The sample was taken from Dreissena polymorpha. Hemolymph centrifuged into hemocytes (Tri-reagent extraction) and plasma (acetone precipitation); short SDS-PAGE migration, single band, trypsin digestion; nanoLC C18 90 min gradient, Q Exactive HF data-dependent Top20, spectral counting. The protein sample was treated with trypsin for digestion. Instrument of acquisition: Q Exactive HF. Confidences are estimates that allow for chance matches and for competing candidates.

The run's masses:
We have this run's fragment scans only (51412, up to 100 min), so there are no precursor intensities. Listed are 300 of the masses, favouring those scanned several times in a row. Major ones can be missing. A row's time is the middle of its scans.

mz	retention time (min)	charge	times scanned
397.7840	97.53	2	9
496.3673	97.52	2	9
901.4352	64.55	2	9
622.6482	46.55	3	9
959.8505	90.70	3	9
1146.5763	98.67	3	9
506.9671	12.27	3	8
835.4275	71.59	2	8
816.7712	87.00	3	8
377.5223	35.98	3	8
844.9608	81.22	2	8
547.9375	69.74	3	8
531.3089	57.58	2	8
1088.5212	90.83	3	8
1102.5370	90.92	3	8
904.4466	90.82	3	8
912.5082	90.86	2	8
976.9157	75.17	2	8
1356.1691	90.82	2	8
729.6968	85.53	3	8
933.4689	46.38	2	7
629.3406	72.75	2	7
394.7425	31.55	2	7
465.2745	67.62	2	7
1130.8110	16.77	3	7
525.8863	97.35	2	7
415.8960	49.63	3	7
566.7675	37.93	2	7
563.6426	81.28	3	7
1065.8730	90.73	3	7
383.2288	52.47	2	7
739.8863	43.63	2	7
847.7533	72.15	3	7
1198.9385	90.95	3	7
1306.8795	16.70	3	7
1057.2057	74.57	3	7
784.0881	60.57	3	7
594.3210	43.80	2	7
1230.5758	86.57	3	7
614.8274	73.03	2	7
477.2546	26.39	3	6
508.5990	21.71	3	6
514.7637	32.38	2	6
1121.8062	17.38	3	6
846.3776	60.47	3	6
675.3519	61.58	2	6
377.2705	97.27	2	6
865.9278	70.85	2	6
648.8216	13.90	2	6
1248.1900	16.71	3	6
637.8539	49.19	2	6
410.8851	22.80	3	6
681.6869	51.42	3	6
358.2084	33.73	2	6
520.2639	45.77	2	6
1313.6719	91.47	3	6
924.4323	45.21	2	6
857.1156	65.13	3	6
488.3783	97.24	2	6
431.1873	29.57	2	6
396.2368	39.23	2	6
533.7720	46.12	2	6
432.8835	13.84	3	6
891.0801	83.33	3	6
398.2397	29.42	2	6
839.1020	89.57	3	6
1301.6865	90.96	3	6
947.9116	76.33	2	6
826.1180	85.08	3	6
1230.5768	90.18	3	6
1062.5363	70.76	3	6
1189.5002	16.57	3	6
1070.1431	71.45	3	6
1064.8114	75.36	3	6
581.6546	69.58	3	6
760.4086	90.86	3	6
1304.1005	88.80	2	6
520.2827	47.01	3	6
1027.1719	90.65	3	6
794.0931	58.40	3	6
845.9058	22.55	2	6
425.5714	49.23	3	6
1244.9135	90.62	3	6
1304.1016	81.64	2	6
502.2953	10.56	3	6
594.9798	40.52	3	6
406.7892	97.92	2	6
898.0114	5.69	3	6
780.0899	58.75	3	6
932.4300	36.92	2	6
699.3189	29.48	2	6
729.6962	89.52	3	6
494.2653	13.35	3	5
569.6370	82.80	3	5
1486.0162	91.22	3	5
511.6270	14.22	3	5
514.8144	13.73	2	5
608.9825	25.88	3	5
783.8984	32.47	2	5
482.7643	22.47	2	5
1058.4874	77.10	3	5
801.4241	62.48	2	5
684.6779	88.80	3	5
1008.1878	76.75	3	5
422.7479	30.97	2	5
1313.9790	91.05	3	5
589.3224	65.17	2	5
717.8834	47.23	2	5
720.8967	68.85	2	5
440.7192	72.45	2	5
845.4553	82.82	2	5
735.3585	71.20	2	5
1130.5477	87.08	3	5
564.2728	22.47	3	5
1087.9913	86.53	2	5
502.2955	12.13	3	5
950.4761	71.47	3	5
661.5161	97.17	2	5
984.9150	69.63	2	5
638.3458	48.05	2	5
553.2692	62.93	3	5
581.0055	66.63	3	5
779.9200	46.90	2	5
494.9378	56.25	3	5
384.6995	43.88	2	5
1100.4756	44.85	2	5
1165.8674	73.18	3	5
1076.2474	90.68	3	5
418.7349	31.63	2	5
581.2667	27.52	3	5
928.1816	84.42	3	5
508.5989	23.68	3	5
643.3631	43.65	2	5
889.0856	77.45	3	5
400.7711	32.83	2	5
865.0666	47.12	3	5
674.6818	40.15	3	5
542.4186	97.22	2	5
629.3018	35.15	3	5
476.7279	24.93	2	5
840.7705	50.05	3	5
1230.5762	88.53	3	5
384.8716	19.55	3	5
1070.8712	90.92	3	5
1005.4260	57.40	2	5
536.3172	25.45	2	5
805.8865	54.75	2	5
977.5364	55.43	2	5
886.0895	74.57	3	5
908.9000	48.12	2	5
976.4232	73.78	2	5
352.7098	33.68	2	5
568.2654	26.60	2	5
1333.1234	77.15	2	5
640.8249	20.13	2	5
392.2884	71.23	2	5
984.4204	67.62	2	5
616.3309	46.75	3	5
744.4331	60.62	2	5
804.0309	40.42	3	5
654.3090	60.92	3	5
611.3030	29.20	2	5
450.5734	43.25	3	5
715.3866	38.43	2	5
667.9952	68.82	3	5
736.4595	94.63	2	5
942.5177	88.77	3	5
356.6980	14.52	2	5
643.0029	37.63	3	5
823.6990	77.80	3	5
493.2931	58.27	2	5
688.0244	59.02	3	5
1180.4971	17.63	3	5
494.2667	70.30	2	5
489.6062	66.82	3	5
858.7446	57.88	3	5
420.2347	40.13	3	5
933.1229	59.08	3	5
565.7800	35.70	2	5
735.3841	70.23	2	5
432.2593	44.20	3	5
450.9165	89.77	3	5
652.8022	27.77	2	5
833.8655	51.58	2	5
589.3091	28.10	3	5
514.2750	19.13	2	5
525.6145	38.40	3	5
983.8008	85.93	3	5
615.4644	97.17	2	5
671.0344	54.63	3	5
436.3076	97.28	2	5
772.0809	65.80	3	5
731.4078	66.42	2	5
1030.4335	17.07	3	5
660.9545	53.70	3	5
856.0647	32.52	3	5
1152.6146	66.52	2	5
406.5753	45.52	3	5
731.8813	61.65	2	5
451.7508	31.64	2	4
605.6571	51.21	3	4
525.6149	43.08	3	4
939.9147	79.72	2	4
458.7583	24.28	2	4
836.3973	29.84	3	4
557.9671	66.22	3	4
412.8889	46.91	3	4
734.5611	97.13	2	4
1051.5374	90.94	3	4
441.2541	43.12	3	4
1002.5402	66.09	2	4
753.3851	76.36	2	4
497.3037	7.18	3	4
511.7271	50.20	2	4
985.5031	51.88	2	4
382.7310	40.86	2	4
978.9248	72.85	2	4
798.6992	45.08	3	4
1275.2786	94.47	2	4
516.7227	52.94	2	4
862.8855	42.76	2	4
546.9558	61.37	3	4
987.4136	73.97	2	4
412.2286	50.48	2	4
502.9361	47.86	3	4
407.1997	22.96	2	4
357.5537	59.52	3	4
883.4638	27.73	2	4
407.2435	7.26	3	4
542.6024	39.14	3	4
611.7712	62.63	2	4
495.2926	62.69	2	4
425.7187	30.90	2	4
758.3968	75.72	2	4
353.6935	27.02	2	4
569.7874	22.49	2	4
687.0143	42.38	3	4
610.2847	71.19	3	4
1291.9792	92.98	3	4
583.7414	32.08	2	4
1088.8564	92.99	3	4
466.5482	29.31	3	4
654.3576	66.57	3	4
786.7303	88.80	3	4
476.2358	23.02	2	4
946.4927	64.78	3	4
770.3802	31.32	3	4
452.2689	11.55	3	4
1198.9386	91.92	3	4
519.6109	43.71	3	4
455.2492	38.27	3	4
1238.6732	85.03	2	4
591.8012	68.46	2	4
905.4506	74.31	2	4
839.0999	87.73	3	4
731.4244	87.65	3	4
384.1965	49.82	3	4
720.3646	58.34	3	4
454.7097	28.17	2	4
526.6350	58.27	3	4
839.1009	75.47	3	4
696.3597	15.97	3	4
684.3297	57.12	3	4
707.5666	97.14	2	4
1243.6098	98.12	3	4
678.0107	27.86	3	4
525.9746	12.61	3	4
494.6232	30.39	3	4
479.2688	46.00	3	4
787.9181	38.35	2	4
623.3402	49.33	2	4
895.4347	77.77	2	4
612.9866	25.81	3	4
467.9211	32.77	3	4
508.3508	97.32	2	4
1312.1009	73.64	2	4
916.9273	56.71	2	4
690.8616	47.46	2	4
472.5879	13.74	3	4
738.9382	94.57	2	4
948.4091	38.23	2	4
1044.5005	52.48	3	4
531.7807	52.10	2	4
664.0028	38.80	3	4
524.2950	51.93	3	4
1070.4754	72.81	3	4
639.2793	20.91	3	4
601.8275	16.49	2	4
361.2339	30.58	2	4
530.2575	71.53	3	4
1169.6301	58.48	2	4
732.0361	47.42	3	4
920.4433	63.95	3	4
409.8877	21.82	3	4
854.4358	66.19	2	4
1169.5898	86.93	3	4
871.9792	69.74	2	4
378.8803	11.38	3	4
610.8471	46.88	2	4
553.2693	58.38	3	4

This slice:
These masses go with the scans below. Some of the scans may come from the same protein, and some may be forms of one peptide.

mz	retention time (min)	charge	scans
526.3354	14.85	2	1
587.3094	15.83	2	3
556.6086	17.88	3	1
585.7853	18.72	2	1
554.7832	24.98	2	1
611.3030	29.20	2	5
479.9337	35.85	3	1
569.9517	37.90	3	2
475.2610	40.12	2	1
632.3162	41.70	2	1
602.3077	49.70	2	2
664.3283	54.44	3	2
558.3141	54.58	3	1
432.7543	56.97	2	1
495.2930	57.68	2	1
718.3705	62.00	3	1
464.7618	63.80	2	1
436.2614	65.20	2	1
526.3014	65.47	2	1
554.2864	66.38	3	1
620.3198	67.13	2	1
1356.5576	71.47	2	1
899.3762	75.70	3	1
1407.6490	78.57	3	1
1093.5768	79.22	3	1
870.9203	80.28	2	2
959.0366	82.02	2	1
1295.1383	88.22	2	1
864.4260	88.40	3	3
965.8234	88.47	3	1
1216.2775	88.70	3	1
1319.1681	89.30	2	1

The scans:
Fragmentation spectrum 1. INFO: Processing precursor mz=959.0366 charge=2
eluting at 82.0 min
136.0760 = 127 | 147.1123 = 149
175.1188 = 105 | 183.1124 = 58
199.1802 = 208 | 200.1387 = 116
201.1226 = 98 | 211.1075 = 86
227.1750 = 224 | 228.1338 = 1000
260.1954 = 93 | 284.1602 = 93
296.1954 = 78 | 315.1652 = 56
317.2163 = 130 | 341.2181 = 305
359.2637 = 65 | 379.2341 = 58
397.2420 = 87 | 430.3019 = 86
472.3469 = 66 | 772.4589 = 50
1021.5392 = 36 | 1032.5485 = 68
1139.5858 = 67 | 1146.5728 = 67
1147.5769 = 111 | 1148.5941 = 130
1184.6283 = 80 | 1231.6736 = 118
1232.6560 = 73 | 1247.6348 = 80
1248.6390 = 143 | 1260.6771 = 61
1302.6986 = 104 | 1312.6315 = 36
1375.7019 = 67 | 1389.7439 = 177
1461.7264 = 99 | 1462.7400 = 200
Assignments:
y1	147.11
y2	260.20
y3	359.26
y4	472.35
y11	1231.67
y12	1302.70
y13	1389.74
b2	227.18
b4-H2O	397.24
a2	199.18
Call: LLTSLSASNAENMLLVLK - 90%
Source protein: Caspase-8 (DPMN_182807, A0A9D4DGD4)
Looks chimeric with: LNIISNLDC[Carbamidomethyl]VNEVIGIK, charge 2, m/z 957.52; its peaks: b2 228.13, y3 317.22, b3 341.22, y4 430.30, y7 772.46, y10 1146.57

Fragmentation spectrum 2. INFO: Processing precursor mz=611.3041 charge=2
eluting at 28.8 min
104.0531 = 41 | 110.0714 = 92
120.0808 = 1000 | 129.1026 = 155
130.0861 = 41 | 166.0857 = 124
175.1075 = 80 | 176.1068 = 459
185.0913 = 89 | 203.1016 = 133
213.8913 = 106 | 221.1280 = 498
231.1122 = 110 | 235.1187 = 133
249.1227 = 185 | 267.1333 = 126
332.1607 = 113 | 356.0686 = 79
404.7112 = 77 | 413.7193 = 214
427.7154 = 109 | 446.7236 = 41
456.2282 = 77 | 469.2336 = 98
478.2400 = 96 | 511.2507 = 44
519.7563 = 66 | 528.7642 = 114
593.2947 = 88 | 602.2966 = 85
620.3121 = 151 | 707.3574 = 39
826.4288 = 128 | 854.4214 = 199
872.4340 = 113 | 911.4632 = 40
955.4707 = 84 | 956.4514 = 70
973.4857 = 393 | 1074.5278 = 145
Assignments:
y1	166.09
y2	267.13
y5	602.30
y7	872.43
y8	973.49
y9	1074.53
b2	249.12
b5	620.31
b7	854.42
b7^2	427.72
b8	955.47
b8^2	478.24
b9^2	528.76
y8-NH3	956.45
b2-H2O	231.11
b3-H2O	332.16
b8-H2O^2	469.23
b9-H2O^2	519.76
a2	221.13
a7	826.43
int TT-CO	175.11
int TT-H2O	185.09
int TT	203.10
int PH	235.12
imm. H	110.07
imm. F	120.08
Call: FTTNRPHTTF - 99%
Source protein: 60S ribosomal protein L18a (DPMN_117837, A0A9D4GGG1)

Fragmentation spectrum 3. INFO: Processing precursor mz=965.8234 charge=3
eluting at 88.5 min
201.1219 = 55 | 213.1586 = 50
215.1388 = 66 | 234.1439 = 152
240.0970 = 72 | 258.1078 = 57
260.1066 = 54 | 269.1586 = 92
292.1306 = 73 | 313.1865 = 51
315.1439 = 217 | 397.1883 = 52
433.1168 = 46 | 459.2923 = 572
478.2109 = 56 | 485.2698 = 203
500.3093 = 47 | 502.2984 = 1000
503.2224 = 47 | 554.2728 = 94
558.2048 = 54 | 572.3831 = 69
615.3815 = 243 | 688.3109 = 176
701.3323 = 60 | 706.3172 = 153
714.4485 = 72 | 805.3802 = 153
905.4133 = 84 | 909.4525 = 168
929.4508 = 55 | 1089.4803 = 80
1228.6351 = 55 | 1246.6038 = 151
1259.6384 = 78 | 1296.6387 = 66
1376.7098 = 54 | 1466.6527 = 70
Assignments:
y2	234.14
y4	502.30
y5	615.38
y6	714.45
y11	1259.64
b5	706.32
b6	805.38
b10	1246.60
y4-NH3	485.27
b3-H2O	397.19
b5-H2O	688.31
a2	201.12
int VL	213.16
int EQ-H2O	240.10
int EQ	258.11
int PK[Carbamyl]	269.16
int QY	292.13
int WQ	315.14
int DDDS	433.12
Call: EVWQYVLEQAGFSVDDDSLVIPK[Carbamyl]SK - 40%
Source protein: Caspase-8 (DPMN_182807, A0A9D4DGD4), if the peptide is right

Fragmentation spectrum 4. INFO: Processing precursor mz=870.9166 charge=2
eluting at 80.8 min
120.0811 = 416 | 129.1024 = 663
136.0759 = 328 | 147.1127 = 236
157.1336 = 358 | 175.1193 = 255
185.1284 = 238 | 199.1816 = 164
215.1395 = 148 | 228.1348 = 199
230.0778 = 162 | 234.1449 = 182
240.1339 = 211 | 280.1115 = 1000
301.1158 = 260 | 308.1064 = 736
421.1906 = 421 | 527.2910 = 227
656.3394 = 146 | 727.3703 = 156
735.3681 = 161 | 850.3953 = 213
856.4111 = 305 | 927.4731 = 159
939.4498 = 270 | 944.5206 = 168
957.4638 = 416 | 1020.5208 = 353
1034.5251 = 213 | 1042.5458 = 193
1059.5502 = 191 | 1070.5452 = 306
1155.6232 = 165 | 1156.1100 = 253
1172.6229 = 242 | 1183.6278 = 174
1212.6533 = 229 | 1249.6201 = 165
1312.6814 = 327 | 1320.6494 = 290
Assignments:
y1	147.11
y2	234.14
y6	735.37
y7	850.40
y9	1034.53
y11	1249.62
y12	1320.65
b2	308.11
b3	421.19
y1-H2O	129.10
a2	280.11
imm. F	120.08
Call: C[Carbamidomethyl]FIASQAIDC[Carbamidomethyl]LLDSK - 99%
Source protein: Translocation protein SEC62 (DPMN_123910, A0A9D4JRQ6)
Looks chimeric with: RAALDEAETILEKIDSLHLEFAK, charge 3, m/z 871.47; its peaks: b5 527.29, b6 656.34, b7 727.37, b8 856.41, y8 944.52, b9 957.46, y9 1059.55, b10 1070.55, b11 1183.63, b12 1312.68

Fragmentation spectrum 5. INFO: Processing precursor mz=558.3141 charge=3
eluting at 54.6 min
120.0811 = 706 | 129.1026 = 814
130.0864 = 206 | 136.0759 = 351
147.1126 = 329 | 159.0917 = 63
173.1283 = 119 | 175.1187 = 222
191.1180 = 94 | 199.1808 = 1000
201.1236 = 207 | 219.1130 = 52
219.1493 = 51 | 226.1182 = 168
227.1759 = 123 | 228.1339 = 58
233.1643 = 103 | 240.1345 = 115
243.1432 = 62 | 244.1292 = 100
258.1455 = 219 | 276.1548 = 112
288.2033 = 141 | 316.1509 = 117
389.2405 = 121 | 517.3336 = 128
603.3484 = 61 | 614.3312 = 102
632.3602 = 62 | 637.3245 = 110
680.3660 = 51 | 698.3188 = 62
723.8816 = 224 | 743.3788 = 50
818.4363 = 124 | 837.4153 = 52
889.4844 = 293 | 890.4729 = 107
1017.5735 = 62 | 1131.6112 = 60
Assignments:
y1	147.11
y2	276.15
y3	389.24
y4	517.33
y5	632.36
y6	818.44
y7	889.48
y8	1017.57
y9	1131.61
y11^2	680.37
y12^2	723.88
b2	227.18
y1-H2O	129.10
y1-NH3	130.09
y2-H2O	258.15
a2	199.18
int IS-CO	173.13
int IS	201.12
int IN	228.13
int NK	243.14
int DK	244.13
int ISD	316.15
imm. W	159.09
Call: LISDINKAWDKLEK - 99%
Source protein: Uncharacterized protein (DPMN_099625, A0A9D4LFZ0)

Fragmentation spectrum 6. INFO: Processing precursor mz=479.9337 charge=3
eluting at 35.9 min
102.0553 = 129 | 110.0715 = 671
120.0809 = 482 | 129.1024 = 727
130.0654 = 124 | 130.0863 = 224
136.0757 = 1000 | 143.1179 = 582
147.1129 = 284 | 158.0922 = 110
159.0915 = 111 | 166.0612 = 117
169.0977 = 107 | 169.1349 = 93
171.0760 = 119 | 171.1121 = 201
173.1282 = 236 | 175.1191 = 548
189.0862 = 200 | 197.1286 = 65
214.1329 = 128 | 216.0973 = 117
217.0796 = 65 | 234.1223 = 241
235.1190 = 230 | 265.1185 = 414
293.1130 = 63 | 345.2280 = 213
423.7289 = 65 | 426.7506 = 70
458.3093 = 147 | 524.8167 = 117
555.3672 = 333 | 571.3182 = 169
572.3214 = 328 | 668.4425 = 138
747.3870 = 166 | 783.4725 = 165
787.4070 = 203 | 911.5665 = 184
Assignments:
y1	175.12
y3	345.23
y4	458.31
y5	555.37
y6	668.44
y7	783.47
y8	911.57
y9^2	524.82
b2	293.11
y1-NH3	158.09
a2	265.12
int LG-CO	143.12
int LG	171.11
int PH	235.12
imm. E	102.06
imm. H	110.07
imm. Y	136.08
Call: YEPHKDIPLGIR - 99%
Source protein: Nuclear protein localization protein 4 homolog (DPMN_026873, A0A9D4LU73)

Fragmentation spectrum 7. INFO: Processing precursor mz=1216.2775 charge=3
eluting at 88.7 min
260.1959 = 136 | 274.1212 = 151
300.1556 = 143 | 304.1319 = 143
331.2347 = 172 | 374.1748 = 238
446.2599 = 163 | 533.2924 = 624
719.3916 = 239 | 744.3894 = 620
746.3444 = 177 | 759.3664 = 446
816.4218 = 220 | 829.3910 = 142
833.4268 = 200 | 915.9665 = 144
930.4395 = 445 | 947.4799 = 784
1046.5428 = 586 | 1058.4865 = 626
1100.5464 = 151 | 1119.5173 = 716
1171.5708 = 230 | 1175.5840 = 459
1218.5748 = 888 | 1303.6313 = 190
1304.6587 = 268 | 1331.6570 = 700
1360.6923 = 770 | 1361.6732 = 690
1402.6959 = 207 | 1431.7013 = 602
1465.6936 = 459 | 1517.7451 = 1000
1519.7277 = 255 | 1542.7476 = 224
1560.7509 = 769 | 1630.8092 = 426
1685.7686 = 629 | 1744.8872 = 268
Assignments:
y3	331.23
y4	446.26
y5	533.29
y7	719.39
y8	833.43
y9	947.48
y10	1046.54
y11	1175.58
y12	1303.63
y13	1360.69
y14	1431.70
y15	1560.75
b3	374.17
b9	1119.52
b10	1218.57
b11	1331.66
b12	1402.70
b13	1517.75
b13^2	759.37
b14	1630.81
b21^2	1171.57
y8-NH3	816.42
y9-NH3	930.44
y15-H2O	1542.75
y26-H2O^2	1361.67
int IAD	300.16
Call: LMEYPRDVDVIADLLNNIEAGQEVNNSVSDLAK with an M+2 precursor - 90%
Source protein: Caspase-8 (DPMN_182807, A0A9D4DGD4)

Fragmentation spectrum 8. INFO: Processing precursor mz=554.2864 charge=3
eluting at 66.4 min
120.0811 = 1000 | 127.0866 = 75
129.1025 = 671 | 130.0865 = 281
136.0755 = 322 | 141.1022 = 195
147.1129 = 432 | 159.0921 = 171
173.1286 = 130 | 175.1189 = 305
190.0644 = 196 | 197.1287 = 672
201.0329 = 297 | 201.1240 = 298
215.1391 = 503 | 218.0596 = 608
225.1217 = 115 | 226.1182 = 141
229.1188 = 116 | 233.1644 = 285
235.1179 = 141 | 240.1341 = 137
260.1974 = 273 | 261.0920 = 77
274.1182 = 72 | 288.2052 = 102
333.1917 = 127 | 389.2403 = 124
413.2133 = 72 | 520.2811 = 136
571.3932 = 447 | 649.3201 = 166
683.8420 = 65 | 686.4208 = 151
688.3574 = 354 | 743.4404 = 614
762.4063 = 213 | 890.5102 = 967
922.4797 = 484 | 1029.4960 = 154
Assignments:
y1	147.11
y2	260.20
y3	389.24
y4	520.28
y5	649.32
y6	762.41
y7	890.51
y1-H2O	129.10
y1-NH3	130.09
b2-H2O	225.12
a2	215.14
Call: ELEGDLNKLEMEIK - 99%
Source protein: Sema domain-containing protein (DPMN_000298, A0A9D4MFJ9)

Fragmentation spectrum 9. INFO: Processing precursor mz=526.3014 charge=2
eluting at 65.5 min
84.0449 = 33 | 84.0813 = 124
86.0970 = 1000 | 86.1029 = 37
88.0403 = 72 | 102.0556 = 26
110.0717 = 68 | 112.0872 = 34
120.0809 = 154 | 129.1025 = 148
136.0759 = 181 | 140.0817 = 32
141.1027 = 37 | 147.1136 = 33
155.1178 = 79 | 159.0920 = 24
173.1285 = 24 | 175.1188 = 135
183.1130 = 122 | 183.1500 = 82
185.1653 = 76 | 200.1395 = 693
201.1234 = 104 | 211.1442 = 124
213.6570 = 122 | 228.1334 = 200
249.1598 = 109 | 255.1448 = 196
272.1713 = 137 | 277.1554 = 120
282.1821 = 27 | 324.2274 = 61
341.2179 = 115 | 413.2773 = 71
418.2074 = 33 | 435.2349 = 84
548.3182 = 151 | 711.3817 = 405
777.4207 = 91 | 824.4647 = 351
Assignments:
y1	175.12
y2	272.17
y3	435.23
y4	548.32
y5	711.38
y6	824.46
b2	228.13
b3	341.22
y2-NH3	255.14
y3-NH3	418.21
a2	200.14
int LY-CO	249.16
int LY	277.16
imm. L/I	86.10
imm. R-NH3	112.09
imm. Y	136.08
Call: NLLYLYPR - 99%
Source protein: C2 DOCK-type domain-containing protein (DPMN_091728, A0A9D4QZI0)

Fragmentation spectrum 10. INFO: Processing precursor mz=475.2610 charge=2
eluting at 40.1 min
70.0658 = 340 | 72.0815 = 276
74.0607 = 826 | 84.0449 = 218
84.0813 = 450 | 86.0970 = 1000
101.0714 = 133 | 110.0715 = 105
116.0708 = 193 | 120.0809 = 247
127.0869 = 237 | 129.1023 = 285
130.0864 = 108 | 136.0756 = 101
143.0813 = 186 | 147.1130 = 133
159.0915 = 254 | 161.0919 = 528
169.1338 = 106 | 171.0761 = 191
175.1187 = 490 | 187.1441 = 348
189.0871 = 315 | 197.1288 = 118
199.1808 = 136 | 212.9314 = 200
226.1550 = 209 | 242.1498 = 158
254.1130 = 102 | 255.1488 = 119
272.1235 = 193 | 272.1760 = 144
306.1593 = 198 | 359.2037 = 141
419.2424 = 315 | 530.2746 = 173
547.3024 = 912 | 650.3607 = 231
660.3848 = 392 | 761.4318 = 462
Assignments:
y1	175.12
y2	306.16
y3	419.24
y4	547.30
y5	660.38
y6	761.43
b2	189.09
y4-NH3	530.27
b2-H2O	171.08
b3-H2O	272.12
a1	74.06
a2	161.09
int IQ	242.15
imm. Q-NH3	84.04
imm. L/I	86.10
imm. Q	101.07
Call: TSTIQIMR - 99%
Source protein: 60S ribosomal protein L18a (DPMN_117837, A0A9D4GGG1)

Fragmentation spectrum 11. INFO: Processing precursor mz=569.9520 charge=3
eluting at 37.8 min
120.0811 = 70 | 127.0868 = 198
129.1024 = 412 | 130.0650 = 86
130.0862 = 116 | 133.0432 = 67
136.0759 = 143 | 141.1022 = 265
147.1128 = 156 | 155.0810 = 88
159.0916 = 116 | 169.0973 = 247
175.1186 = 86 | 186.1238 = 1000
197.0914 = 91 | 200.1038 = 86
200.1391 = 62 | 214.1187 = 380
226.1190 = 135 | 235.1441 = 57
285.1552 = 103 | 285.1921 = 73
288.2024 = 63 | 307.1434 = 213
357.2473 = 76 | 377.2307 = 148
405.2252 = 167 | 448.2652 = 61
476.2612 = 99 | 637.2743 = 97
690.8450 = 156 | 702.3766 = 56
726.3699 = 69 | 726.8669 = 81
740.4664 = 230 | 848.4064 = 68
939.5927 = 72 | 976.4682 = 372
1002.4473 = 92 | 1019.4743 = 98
Assignments:
y1	147.11
y2	307.14
y5	637.27
y8	1019.47
b2	214.12
b3	285.16
y1-H2O	129.10
y1-NH3	130.09
y8-NH3	1002.45
b2-NH3	197.09
a2	186.12
int APG	226.12
int PGLH	405.23
imm. C(cam)	133.04
imm. W	159.09
Call: NVAPGLHPNK[Carbamyl]GSWC[Carbamidomethyl]K - 30%
Source protein: Dermatopontin (DPMN_014567, A0A9D4N9X5), if the peptide is right

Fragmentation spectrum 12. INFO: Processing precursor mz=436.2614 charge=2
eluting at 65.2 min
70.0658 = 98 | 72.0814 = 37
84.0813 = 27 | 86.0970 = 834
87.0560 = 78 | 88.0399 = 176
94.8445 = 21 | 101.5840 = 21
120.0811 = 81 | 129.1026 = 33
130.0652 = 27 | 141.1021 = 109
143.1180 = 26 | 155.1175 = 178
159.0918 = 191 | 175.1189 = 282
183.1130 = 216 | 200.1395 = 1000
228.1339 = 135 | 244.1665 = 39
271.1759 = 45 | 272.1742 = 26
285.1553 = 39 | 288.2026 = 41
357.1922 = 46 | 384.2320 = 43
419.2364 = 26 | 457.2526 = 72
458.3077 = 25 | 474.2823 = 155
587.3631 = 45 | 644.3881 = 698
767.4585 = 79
Assignments:
y1	175.12
y2	288.20
y3	474.28
y4	587.36
y5	644.39
b2	228.13
b3	285.16
y2-NH3	271.18
y3-NH3	457.25
a1	87.06
a2	200.14
int GIW	357.19
imm. L/I	86.10
imm. W	159.09
Call: NIGIWLR - 95%
Source protein: 60S ribosomal protein L18a (DPMN_117837, A0A9D4GGG1)

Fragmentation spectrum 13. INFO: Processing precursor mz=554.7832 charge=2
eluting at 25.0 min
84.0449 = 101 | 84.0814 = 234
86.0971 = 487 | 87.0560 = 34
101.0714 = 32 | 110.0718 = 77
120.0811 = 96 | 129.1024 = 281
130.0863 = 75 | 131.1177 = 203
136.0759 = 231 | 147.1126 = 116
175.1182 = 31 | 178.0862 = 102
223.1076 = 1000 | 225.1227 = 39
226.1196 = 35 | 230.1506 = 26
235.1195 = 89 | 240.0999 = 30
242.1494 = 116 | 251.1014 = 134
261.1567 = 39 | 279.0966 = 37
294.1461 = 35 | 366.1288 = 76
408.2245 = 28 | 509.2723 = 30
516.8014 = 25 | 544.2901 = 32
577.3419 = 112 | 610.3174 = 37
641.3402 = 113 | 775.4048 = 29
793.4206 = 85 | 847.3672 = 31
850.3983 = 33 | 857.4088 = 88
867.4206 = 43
Assignments:
y1	147.11
y2	261.16
y3	408.22
y4	509.27
y5	610.32
y7	867.42
b2	242.15
y1-H2O	129.10
y1-NH3	130.09
y7-NH3	850.40
b2-NH3	225.12
imm. E-H2O	84.04
imm. K-NH3	84.08
imm. L/I	86.10
imm. N	87.06
imm. Q	101.07
imm. F	120.08
Call: LQQETTFNK - 99%
Source protein: Sema domain-containing protein (DPMN_000298, A0A9D4MFJ9)

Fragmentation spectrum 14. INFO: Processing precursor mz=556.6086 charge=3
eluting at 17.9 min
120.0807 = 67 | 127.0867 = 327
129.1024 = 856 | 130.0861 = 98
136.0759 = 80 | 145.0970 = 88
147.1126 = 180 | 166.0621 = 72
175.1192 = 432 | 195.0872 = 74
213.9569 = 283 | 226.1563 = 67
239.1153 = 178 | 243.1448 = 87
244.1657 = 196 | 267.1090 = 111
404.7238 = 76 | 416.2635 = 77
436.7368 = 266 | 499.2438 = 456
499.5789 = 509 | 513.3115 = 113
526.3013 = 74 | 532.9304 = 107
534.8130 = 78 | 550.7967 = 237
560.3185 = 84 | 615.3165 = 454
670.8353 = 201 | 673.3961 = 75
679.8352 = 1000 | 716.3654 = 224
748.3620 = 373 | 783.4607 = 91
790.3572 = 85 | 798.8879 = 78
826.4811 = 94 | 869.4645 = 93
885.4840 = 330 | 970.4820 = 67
Assignments:
y1	175.12
y3	416.26
y6	716.37
y7^2	436.74
y9^2	550.80
y10^2	615.32
y11^2	679.84
y12^2	748.36
y12^3	499.24
y13^2	798.89
y13^3	532.93
y8-NH3	970.48
y11-H2O^2	670.84
a2	145.10
int TH	239.12
int HE	267.11
y12^3 13C	499.58
Call: ATHEEIDRGNEIQR - 99%
Source protein: C2 DOCK-type domain-containing protein (DPMN_091728, A0A9D4QZI0)

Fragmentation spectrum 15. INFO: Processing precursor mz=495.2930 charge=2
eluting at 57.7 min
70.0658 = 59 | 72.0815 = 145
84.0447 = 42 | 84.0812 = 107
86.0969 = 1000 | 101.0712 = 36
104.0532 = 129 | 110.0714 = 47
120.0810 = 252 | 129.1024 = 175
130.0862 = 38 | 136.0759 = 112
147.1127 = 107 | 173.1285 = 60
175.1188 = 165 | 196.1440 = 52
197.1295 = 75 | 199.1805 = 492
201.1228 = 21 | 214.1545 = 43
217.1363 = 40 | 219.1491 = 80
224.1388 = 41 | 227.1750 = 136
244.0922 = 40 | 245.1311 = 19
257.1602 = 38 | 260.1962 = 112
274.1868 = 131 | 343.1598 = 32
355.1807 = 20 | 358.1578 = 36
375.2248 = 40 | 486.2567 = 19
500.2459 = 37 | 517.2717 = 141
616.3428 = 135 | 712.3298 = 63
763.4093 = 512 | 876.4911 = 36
Assignments:
y1	175.12
y2	274.19
y4	517.27
y5	616.34
y6	763.41
y7	876.49
b2	227.18
y2-NH3	257.16
y4-NH3	500.25
a2	199.18
int NE	244.09
int VNE	343.16
imm. V	72.08
imm. E-H2O	84.04
imm. L/I	86.10
imm. F	120.08
Call: LIFVNEVR - 99%
Source protein: Sema domain-containing protein (DPMN_000298, A0A9D4MFJ9)

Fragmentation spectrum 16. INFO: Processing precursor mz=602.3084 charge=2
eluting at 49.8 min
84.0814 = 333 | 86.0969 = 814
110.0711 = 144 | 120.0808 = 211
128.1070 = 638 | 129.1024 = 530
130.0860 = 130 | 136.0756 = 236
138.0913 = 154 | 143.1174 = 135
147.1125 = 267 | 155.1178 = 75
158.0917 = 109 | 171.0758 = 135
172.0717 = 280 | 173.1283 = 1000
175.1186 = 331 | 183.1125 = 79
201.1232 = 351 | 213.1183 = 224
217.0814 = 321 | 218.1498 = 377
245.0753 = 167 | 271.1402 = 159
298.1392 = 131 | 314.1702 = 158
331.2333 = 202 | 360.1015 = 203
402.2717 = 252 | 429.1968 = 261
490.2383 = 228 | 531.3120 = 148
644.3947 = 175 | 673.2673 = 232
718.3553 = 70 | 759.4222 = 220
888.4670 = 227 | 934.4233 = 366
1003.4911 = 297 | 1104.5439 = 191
Assignments:
y1	147.11
y2	218.15
y3	331.23
y4	402.27
y5	531.31
y6	644.39
y7	759.42
y8	888.47
y9	1003.49
y10	1104.54
b2	201.12
y1-H2O	129.10
y1-NH3	130.09
b2-H2O	183.11
b3-H2O	298.14
a2	173.13
int TD	217.08
int DE	245.08
int LEA	314.17
int DED	360.10
int DLEA	429.20
imm. K-NH3	84.08
imm. L/I	86.10
Call: VTDEDLEAIAK - 99%
Source protein: Caspase-8 (DPMN_182807, A0A9D4DGD4)
Looks chimeric with: NGVSEIDWER, charge 2, m/z 602.78; its peaks: b2 172.07, y1 175.12, b3 271.14, y3 490.24, y5 718.36, y7 934.42

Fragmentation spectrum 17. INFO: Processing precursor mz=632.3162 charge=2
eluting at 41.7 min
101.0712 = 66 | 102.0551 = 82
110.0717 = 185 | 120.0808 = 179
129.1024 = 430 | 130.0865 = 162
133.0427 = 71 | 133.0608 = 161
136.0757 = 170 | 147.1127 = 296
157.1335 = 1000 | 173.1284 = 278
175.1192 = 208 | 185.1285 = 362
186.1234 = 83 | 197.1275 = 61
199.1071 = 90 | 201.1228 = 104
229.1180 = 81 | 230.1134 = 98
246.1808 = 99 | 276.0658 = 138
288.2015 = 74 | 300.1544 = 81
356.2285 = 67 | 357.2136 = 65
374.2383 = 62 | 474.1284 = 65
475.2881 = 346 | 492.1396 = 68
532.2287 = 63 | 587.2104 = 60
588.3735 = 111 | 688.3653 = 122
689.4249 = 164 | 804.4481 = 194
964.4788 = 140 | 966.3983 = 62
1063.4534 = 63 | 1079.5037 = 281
Assignments:
y1	147.11
y2	246.18
y3	374.24
y4	475.29
y5	588.37
y6	689.42
y7	804.45
y8	964.48
y9	1079.50
b2	185.13
b3	300.15
y1-H2O	129.10
y1-NH3	130.09
y3-H2O	356.23
y3-NH3	357.21
a2	157.13
int LD-CO	201.12
int LD	229.12
int TQ	230.11
int DC[Carbamidomethyl]	276.07
int DC[Carbamidomethyl]DT	492.14
imm. Q	101.07
imm. C(cam)	133.04
Call: ALDC[Carbamidomethyl]DTITQVK - 99%
Source protein: Sema domain-containing protein (DPMN_000298, A0A9D4MFJ9)

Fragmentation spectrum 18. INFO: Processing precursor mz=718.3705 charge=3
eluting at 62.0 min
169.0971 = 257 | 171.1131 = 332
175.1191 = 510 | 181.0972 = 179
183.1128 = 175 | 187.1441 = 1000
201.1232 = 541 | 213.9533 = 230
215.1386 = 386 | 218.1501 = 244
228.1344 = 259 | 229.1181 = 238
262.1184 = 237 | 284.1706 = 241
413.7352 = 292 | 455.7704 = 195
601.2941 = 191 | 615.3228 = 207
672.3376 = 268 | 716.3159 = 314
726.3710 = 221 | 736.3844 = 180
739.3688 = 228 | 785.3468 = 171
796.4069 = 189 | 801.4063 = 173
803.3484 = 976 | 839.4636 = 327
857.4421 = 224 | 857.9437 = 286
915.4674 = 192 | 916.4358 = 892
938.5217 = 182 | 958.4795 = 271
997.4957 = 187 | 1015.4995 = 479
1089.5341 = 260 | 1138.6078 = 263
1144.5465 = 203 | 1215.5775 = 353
Assignments:
y2	284.17
y5	601.29
y6	716.32
y7	803.35
y8	916.44
y9	1015.50
y10	1144.55
y11	1215.58
b2	169.10
b7	726.37
b8	839.46
b9	938.52
b11	1138.61
y7-H2O	785.35
y9-H2O	997.50
int VA	171.11
int VT-H2O	183.11
int VT	201.12
int NI	228.13
int EV	229.12
Call: APVTDKNIVAEVLSDETSHK - 90%
Source protein: a variant or close relative of Caspase-8 (DPMN_182807, A0A9D4DGD4)

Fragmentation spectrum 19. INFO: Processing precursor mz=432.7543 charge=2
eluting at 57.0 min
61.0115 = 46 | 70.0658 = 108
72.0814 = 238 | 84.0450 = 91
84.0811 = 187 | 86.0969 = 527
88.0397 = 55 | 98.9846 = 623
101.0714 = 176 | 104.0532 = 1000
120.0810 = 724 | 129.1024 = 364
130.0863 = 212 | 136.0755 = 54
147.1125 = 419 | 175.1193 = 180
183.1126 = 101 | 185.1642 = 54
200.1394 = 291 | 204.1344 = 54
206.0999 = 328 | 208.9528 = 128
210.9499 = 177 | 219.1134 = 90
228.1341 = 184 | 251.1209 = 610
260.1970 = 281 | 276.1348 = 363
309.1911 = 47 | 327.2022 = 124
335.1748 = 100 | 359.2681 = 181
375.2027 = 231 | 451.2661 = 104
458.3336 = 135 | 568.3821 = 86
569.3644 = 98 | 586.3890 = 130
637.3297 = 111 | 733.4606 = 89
Assignments:
y1	147.11
y2	260.20
y3	359.27
y4	458.33
y5	586.39
y6	733.46
y1-H2O	129.10
y1-NH3	130.09
y5-NH3	569.36
a2	251.12
int QV-CO	200.14
int QV	228.13
int FQ	276.13
int QVV	327.20
int FQV	375.20
imm. V	72.08
imm. Q-NH3	84.05
imm. K-NH3	84.08
imm. L/I	86.10
imm. Q	101.07
imm. M	104.05
imm. F	120.08
Call: MFQVVLK - 99%
Source protein: Caspase-8 (DPMN_182807, A0A9D4DGD4)

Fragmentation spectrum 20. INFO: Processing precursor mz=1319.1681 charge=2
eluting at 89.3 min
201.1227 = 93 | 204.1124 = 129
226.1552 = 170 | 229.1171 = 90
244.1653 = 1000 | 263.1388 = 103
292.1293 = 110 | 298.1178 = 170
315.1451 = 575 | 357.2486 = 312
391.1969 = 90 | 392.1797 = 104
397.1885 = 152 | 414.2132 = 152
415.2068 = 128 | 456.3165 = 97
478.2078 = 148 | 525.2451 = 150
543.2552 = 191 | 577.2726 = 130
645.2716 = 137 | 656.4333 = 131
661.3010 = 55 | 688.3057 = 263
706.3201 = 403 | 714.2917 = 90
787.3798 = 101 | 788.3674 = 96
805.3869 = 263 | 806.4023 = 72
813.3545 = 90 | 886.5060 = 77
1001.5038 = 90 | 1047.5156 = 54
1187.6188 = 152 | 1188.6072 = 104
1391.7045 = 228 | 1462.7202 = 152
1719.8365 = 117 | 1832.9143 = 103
Assignments:
y2	244.17
y3	357.25
y4	456.32
y6	656.43
y9	1001.50
y11	1187.62
y13	1391.70
y14	1462.72
y16	1719.84
y17	1832.91
b2	229.12
b4	543.26
b5	706.32
b6	805.39
b8	1047.52
y2-H2O	226.16
b3-H2O	397.19
b4-H2O	525.25
b5-H2O	688.31
b6-H2O	787.38
b6-NH3	788.37
a2	201.12
int YV	263.14
int QY	292.13
int WQ	315.15
int QYV	391.20
int VWQ	414.21
int WQY	478.21
int VWQY	577.27
Call: EVWQYVLEQAGFSVDDDSLVIPK - 90%
Source protein: Caspase-8 (DPMN_182807, A0A9D4DGD4)

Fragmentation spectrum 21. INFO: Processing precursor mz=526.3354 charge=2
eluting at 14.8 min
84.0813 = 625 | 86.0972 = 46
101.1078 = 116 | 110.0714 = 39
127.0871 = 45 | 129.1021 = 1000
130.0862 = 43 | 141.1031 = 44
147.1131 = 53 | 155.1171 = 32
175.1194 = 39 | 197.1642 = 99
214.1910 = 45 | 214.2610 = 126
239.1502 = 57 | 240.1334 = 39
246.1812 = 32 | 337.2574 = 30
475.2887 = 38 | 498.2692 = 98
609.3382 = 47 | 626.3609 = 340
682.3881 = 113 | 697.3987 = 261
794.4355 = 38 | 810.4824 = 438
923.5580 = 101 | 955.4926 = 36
Assignments:
y1	147.11
y5	697.40
y6	810.48
y7	923.56
y1-H2O	129.10
y1-NH3	130.09
b3-H2O	337.26
a1	101.11
a2	214.19
imm. K-NH3	84.08
imm. L/I	86.10
imm. H	110.07
Call: KLIEK[Carbamyl]HIK - 85%
Source protein: Palmitoyl-protein thioesterase 1 (DPMN_073925, A0A9D3YHP5)

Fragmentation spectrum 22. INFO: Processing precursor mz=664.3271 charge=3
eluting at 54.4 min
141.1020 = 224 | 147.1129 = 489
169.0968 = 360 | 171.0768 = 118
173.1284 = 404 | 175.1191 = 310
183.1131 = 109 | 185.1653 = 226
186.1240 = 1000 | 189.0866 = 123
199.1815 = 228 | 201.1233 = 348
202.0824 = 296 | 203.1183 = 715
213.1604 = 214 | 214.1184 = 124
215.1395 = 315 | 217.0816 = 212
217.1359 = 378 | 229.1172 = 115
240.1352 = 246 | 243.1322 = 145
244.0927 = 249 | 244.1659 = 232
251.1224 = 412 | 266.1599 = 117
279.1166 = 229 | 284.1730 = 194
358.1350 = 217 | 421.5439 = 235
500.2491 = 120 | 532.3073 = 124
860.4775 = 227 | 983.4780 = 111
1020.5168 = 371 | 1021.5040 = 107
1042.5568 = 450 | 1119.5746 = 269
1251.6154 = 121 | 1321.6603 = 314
Assignments:
y1	147.11
y5	532.31
y8	860.48
y9	1020.52
y10	1119.57
y12	1321.66
b2	214.12
a2	186.12
int NDQ	358.14
Call: NVNDQVAMVC[Carbamidomethyl]SQLAADKK - 90%
Source protein: Palmitoyl-protein thioesterase 1 (DPMN_073925, A0A9D3YHP5)

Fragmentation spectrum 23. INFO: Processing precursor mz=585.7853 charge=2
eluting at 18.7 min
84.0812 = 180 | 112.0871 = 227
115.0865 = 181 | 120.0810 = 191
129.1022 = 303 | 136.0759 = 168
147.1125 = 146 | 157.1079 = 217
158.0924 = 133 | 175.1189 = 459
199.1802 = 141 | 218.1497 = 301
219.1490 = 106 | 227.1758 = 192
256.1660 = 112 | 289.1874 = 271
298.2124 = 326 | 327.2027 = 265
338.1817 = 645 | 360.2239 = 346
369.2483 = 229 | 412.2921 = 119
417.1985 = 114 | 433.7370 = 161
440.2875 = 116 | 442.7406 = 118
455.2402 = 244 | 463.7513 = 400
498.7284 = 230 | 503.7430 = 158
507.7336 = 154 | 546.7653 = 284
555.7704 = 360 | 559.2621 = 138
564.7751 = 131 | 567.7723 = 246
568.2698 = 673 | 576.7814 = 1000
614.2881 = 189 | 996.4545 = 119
Assignments:
y1	175.12
y2	338.18
y4	614.29
y6^2	463.75
b6^2	417.20
b7	996.45
b7^2	498.73
y1-H2O	157.11
y1-NH3	158.09
y6-NH3^2	455.24
p-H2O^2	576.78
imm. R-NH3	112.09
imm. F	120.08
imm. Y	136.08
Call: EDRRFEYR - 95%
Source protein: Dermatopontin (DPMN_014567, A0A9D4N9X5)

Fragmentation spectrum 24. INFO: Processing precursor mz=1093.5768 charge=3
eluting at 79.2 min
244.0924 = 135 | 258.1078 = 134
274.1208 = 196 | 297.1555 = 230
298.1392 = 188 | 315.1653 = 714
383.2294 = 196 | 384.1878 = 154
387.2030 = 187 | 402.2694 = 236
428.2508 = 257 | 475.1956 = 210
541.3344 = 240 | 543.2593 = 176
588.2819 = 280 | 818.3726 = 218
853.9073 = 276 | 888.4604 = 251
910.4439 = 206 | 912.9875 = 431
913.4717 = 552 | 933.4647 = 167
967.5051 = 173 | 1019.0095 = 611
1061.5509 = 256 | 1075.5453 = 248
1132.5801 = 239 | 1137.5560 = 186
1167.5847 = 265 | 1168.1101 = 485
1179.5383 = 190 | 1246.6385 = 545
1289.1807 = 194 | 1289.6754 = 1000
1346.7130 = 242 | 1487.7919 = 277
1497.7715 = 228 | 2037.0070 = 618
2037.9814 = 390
Assignments:
y4	402.27
y8	888.46
y17^2	912.99
y19	2037.01
y19^2	1019.01
y20^2	1075.55
y25^2	1289.18
b3	315.17
b4	475.20
b5	588.28
b3-H2O	297.16
b3-NH3	298.14
int LC[Carbamidomethyl]L	387.20
y25^2 13C	1289.68
Call: NSLC[Carbamidomethyl]LISGVALLPDGGTIHRVTDEDLEAIAK with an M+1 precursor - 90%
Source protein: Caspase-8 (DPMN_182807, A0A9D4DGD4)

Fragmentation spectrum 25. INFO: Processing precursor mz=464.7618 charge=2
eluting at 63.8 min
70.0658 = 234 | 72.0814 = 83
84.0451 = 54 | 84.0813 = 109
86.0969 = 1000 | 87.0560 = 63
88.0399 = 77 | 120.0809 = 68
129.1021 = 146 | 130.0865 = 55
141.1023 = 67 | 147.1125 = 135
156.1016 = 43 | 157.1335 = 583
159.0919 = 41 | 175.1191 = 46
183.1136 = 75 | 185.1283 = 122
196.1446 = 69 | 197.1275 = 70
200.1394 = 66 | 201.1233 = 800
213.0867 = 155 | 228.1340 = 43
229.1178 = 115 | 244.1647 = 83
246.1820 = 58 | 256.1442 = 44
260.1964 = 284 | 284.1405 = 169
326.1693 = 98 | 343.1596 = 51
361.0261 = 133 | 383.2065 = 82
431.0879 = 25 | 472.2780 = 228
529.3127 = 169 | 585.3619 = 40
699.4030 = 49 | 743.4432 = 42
Assignments: -
Call: no peptide assigned

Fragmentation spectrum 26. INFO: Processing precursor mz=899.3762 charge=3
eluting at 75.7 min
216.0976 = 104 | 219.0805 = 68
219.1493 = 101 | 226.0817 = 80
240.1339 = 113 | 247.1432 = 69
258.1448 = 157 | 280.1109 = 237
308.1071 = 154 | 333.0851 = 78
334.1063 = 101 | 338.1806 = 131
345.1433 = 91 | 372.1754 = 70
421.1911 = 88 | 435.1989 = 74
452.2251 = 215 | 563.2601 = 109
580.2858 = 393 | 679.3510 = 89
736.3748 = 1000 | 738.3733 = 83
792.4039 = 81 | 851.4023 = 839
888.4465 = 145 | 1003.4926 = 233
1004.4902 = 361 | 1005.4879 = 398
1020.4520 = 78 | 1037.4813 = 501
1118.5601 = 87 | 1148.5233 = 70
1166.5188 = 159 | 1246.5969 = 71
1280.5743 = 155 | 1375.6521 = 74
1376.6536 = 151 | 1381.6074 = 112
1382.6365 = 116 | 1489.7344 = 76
Assignments:
y2	338.18
y3	452.23
y4	580.29
y5	679.35
y6	736.37
y7	851.40
y8	1037.48
y9	1166.52
y10	1280.57
y11	1381.61
b3	258.14
y3-NH3	435.20
y4-NH3	563.26
y8-NH3	1020.45
y9-H2O	1148.52
b3-H2O	240.13
int TN	216.10
int SM	219.08
int DGC[Carbamidomethyl]	333.09
int SMD	334.11
int TNE	345.14
Call: GISMDGC[Carbamidomethyl]YSTGWTNEWDGVQNYR - 99%
Source protein: Dermatopontin (DPMN_014567, A0A9D4N9X5)

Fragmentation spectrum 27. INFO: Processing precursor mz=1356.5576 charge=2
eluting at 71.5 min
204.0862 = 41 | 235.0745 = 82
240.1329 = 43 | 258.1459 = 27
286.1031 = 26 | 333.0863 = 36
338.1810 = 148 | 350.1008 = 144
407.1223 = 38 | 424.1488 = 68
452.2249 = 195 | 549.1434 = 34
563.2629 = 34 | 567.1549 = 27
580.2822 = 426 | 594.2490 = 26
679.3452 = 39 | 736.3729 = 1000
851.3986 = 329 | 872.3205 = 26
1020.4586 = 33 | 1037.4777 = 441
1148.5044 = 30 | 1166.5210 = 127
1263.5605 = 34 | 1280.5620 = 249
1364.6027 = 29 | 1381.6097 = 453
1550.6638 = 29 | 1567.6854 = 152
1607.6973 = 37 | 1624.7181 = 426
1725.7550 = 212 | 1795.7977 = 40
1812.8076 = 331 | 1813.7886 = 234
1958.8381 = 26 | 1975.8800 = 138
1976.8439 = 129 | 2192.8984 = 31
Relative to scan 26, the neutral mass is about 15.99 Da heavier. Shared peaks include scan 26's y4, y5, y6, y7, y8, y9, y10 and y11.
Assignments:
y2	338.18
y3	452.22
y4	580.28
y5	679.35
y6	736.37
y7	851.40
y8	1037.48
y9	1166.52
y10	1280.56
y11	1381.61
y12	1567.69
y13	1624.72
y14	1725.76
y15	1812.81
y18	2192.90
b3	258.15
y8-NH3	1020.46
y9-H2O	1148.50
y12-NH3	1550.66
y13-NH3	1607.70
y16-NH3	1958.84
b3-H2O	240.13
int SM[Oxidation]	235.07
int DGC[Carbamidomethyl]	333.09
int SM[Oxidation]D	350.10
int SM[Oxidation]DG	407.12
Call: GISM[Oxidation]DGC[Carbamidomethyl]YSTGWTNEWDGVQNYR - 99%
Source protein: Dermatopontin (DPMN_014567, A0A9D4N9X5)

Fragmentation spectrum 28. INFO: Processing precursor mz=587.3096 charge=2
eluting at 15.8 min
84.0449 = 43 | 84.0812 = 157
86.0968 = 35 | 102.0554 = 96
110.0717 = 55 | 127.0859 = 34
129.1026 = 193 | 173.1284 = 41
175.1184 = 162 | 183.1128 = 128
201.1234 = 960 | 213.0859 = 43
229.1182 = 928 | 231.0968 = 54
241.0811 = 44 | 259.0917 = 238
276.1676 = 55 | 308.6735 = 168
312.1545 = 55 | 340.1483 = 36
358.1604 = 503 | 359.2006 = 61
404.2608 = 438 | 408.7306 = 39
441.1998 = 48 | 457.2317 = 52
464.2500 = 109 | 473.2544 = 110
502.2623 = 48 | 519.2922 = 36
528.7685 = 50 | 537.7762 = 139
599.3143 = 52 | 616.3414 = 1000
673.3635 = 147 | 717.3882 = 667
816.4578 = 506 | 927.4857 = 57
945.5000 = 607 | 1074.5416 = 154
Assignments:
y1	175.12
y2	276.17
y3	404.26
y4	519.29
y5	616.34
y5^2	308.67
y6	717.39
y6^2	359.20
y7	816.46
y7^2	408.73
y8	945.50
y8^2	473.25
y9	1074.54
y9^2	537.78
b2	229.12
b3	358.16
b4	457.23
y4-NH3	502.26
y5-NH3	599.31
y8-H2O	927.49
y8-H2O^2	464.25
y9-H2O^2	528.77
b3-H2O	340.15
a2	201.12
int PD	213.09
int EE-CO	231.10
int EE-H2O	241.08
int EE	259.09
imm. E-H2O	84.04
imm. K-NH3	84.08
imm. E	102.06
Call: VEEVTPDKTR - 99%
Source protein: 60S ribosomal protein L18a (DPMN_117837, A0A9D4GGG1)

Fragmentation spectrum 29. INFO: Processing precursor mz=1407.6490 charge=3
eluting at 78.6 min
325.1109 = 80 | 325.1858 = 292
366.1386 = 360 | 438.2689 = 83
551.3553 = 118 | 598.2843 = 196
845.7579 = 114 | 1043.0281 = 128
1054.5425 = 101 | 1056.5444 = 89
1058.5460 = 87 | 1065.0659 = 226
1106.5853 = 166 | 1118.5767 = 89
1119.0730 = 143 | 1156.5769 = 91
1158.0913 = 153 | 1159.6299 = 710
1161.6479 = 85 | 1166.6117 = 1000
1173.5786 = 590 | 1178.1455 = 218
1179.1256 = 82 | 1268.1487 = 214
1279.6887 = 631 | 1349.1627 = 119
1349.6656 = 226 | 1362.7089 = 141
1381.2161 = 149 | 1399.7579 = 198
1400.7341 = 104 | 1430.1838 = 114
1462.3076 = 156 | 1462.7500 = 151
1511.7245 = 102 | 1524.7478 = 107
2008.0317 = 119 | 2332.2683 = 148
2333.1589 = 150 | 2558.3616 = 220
Assignments: -
Call: unknown

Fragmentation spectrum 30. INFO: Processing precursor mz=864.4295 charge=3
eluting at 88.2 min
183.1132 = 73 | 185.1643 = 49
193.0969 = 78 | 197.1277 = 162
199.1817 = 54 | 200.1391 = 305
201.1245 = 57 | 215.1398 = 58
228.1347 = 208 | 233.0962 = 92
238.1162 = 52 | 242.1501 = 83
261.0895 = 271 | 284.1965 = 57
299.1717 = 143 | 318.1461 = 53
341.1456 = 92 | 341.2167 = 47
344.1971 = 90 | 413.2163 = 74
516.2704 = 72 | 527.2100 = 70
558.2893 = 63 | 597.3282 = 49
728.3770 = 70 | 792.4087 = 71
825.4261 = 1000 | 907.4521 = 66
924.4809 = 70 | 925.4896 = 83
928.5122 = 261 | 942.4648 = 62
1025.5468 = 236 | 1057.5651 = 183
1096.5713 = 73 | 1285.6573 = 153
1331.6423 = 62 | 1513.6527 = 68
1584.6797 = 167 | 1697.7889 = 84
Assignments:
y6	728.38
y7	825.43
y7^2	413.22
y8	924.48
y9	1025.55
y10	1096.57
b2	261.09
y8-NH3	907.45
a2	233.10
int LLG	284.20
int PGY	318.15
int PNE	341.15
int PNEAD	527.21
y8 13C	925.49
Call: EMLPNEADFLLGYATVPGYVSFR with an M+2 precursor - 85%
Source protein: Caspase-8 (DPMN_182807, A0A9D4DGD4)

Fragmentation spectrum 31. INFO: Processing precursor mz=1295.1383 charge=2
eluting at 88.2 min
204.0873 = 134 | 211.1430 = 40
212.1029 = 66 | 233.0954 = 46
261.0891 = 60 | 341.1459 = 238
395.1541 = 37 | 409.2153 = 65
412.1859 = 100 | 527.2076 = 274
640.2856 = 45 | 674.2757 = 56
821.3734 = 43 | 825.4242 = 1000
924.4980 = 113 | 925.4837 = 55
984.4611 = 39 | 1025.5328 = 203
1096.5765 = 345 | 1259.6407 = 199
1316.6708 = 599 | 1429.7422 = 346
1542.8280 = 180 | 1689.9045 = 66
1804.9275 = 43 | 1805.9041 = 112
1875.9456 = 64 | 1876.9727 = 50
Assignments:
y3	409.22
y7	825.42
y8	924.50
y9	1025.53
y10	1096.58
y11	1259.64
y12	1316.67
y13	1429.74
y14	1542.83
y15	1689.90
y16	1804.93
y17	1875.95
b2	261.09
a2	233.10
int LP	211.14
int PN	212.10
int PNE	341.15
int PNEAD	527.21
int PNEADF	674.28
Call: EMLPNEADFLLGYATVPGYVSFR - 99%
Source protein: Caspase-8 (DPMN_182807, A0A9D4DGD4)

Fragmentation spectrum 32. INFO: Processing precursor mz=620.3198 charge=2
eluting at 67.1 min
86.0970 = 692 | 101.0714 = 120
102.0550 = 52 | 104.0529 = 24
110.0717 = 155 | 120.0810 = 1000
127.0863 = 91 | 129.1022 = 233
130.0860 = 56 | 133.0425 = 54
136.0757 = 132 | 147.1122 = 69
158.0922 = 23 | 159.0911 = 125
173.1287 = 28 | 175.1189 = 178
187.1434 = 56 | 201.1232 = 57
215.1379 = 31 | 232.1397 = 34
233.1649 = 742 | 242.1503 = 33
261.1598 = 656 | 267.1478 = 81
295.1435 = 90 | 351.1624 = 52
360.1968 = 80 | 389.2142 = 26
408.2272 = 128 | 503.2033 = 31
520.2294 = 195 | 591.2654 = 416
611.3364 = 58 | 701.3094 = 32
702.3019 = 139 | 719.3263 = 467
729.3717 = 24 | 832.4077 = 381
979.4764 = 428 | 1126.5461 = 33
Assignments:
y1	175.12
y2	232.14
y3	360.20
y4	520.23
y5	591.27
y6	719.33
y7	832.41
y8	979.48
y9	1126.55
b2	261.16
b3	408.23
y1-NH3	158.09
y4-NH3	503.20
y6-NH3	702.30
a2	233.16
int LQ	242.15
int FF-CO	267.15
int FF	295.14
imm. L/I	86.10
imm. Q	101.07
imm. F	120.08
imm. C(cam)	133.04
Call: LFFLQAC[Carbamidomethyl]QGR - 99%
Source protein: Caspase-8 (DPMN_182807, A0A9D4DGD4)

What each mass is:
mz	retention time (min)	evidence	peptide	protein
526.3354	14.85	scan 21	KLIEK[Carbamyl]HIK	Palmitoyl-protein thioesterase 1 (A0A9D3YHP5)
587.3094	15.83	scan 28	VEEVTPDKTR	60S ribosomal protein L18a (A0A9D4GGG1)
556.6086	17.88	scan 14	ATHEEIDRGNEIQR	C2 DOCK-type domain-containing protein (A0A9D4QZI0)
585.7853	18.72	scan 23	EDRRFEYR	Dermatopontin (A0A9D4N9X5)
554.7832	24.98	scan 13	LQQETTFNK	Sema domain-containing protein (A0A9D4MFJ9)
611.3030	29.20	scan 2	FTTNRPHTTF	60S ribosomal protein L18a (A0A9D4GGG1)
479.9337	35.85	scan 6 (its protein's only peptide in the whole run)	YEPHKDIPLGIR	Nuclear protein localization protein 4 homolog (A0A9D4LU73) (rests on one peptide)
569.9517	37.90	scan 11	NVAPGLHPNK[Carbamyl]GSWC[Carbamidomethyl]K (only a guess)	Dermatopontin (A0A9D4N9X5), if the peptide is right
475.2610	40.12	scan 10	TSTIQIMR	60S ribosomal protein L18a (A0A9D4GGG1)
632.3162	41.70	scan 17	ALDC[Carbamidomethyl]DTITQVK	Sema domain-containing protein (A0A9D4MFJ9)
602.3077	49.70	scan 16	VTDEDLEAIAK	Caspase-8 (A0A9D4DGD4)
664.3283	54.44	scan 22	NVNDQVAMVC[Carbamidomethyl]SQLAADKK	Palmitoyl-protein thioesterase 1 (A0A9D3YHP5)
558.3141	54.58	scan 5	LISDINKAWDKLEK	Uncharacterized protein (A0A9D4LFZ0)
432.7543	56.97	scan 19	MFQVVLK	Caspase-8 (A0A9D4DGD4)
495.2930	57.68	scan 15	LIFVNEVR	Sema domain-containing protein (A0A9D4MFJ9)
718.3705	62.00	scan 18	APVTDKNIVAEVLSDETSHK	a variant or close relative of Caspase-8 (A0A9D4DGD4)
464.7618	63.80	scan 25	unlabelled	-
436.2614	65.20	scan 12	NIGIWLR	60S ribosomal protein L18a (A0A9D4GGG1)
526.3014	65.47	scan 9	NLLYLYPR	C2 DOCK-type domain-containing protein (A0A9D4QZI0)
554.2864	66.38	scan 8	ELEGDLNKLEMEIK	Sema domain-containing protein (A0A9D4MFJ9)
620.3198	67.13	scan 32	LFFLQAC[Carbamidomethyl]QGR	Caspase-8 (A0A9D4DGD4)
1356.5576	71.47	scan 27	GISM[Oxidation]DGC[Carbamidomethyl]YSTGWTNEWDGVQNYR	Dermatopontin (A0A9D4N9X5)
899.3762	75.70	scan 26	GISMDGC[Carbamidomethyl]YSTGWTNEWDGVQNYR	Dermatopontin (A0A9D4N9X5)
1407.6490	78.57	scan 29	unlabelled	-
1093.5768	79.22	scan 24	NSLC[Carbamidomethyl]LISGVALLPDGGTIHRVTDEDLEAIAK with an M+1 precursor	Caspase-8 (A0A9D4DGD4)
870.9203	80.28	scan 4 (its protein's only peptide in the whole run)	C[Carbamidomethyl]FIASQAIDC[Carbamidomethyl]LLDSK	Translocation protein SEC62 (A0A9D4JRQ6) (rests on one peptide)
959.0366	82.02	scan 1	LLTSLSASNAENMLLVLK	Caspase-8 (A0A9D4DGD4)
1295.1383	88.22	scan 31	EMLPNEADFLLGYATVPGYVSFR	Caspase-8 (A0A9D4DGD4)
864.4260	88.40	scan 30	EMLPNEADFLLGYATVPGYVSFR with an M+2 precursor	Caspase-8 (A0A9D4DGD4)
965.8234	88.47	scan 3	EVWQYVLEQAGFSVDDDSLVIPK[Carbamyl]SK (only a guess)	Caspase-8 (A0A9D4DGD4), if the peptide is right
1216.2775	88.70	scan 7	LMEYPRDVDVIADLLNNIEAGQEVNNSVSDLAK with an M+2 precursor	Caspase-8 (A0A9D4DGD4)
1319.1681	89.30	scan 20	EVWQYVLEQAGFSVDDDSLVIPK	Caspase-8 (A0A9D4DGD4)

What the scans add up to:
- Scans 1, 7, 16, 18, 19, 20, 24, 30, 31 and 32: 9 peptides of Caspase-8 (DPMN_182807, A0A9D4DGD4) or of its close relatives. Scan 3 may belong here too.
- Scans 2, 10, 12 and 28: 4 peptides of 60S ribosomal protein L18a (DPMN_117837, A0A9D4GGG1). These scans cover residues 77-83, 121-138 and 167-176 of its 176 residues.
- Scans 8, 13, 15 and 17: 4 peptides of Sema domain-containing protein (DPMN_000298, A0A9D4MFJ9). These scans cover residues 1234-1247, 1492-1502, 1762-1769 and 1802-1810 of its 1857 residues.
- Scans 9 and 14: 2 peptides of C2 DOCK-type domain-containing protein (DPMN_091728, A0A9D4QZI0). These scans cover residues 206-219 and 576-583 of its 1270 residues.
- Scans 21 and 22: 2 peptides of Palmitoyl-protein thioesterase 1 (DPMN_073925, A0A9D3YHP5). These scans cover residues 123-130 and 154-171 of its 254 residues.
- Scans 23, 26 and 27: 2 peptides of Dermatopontin (DPMN_014567, A0A9D4N9X5). These scans cover residues 121-143 and 162-169 of its 177 residues. Scan 11 may belong here too.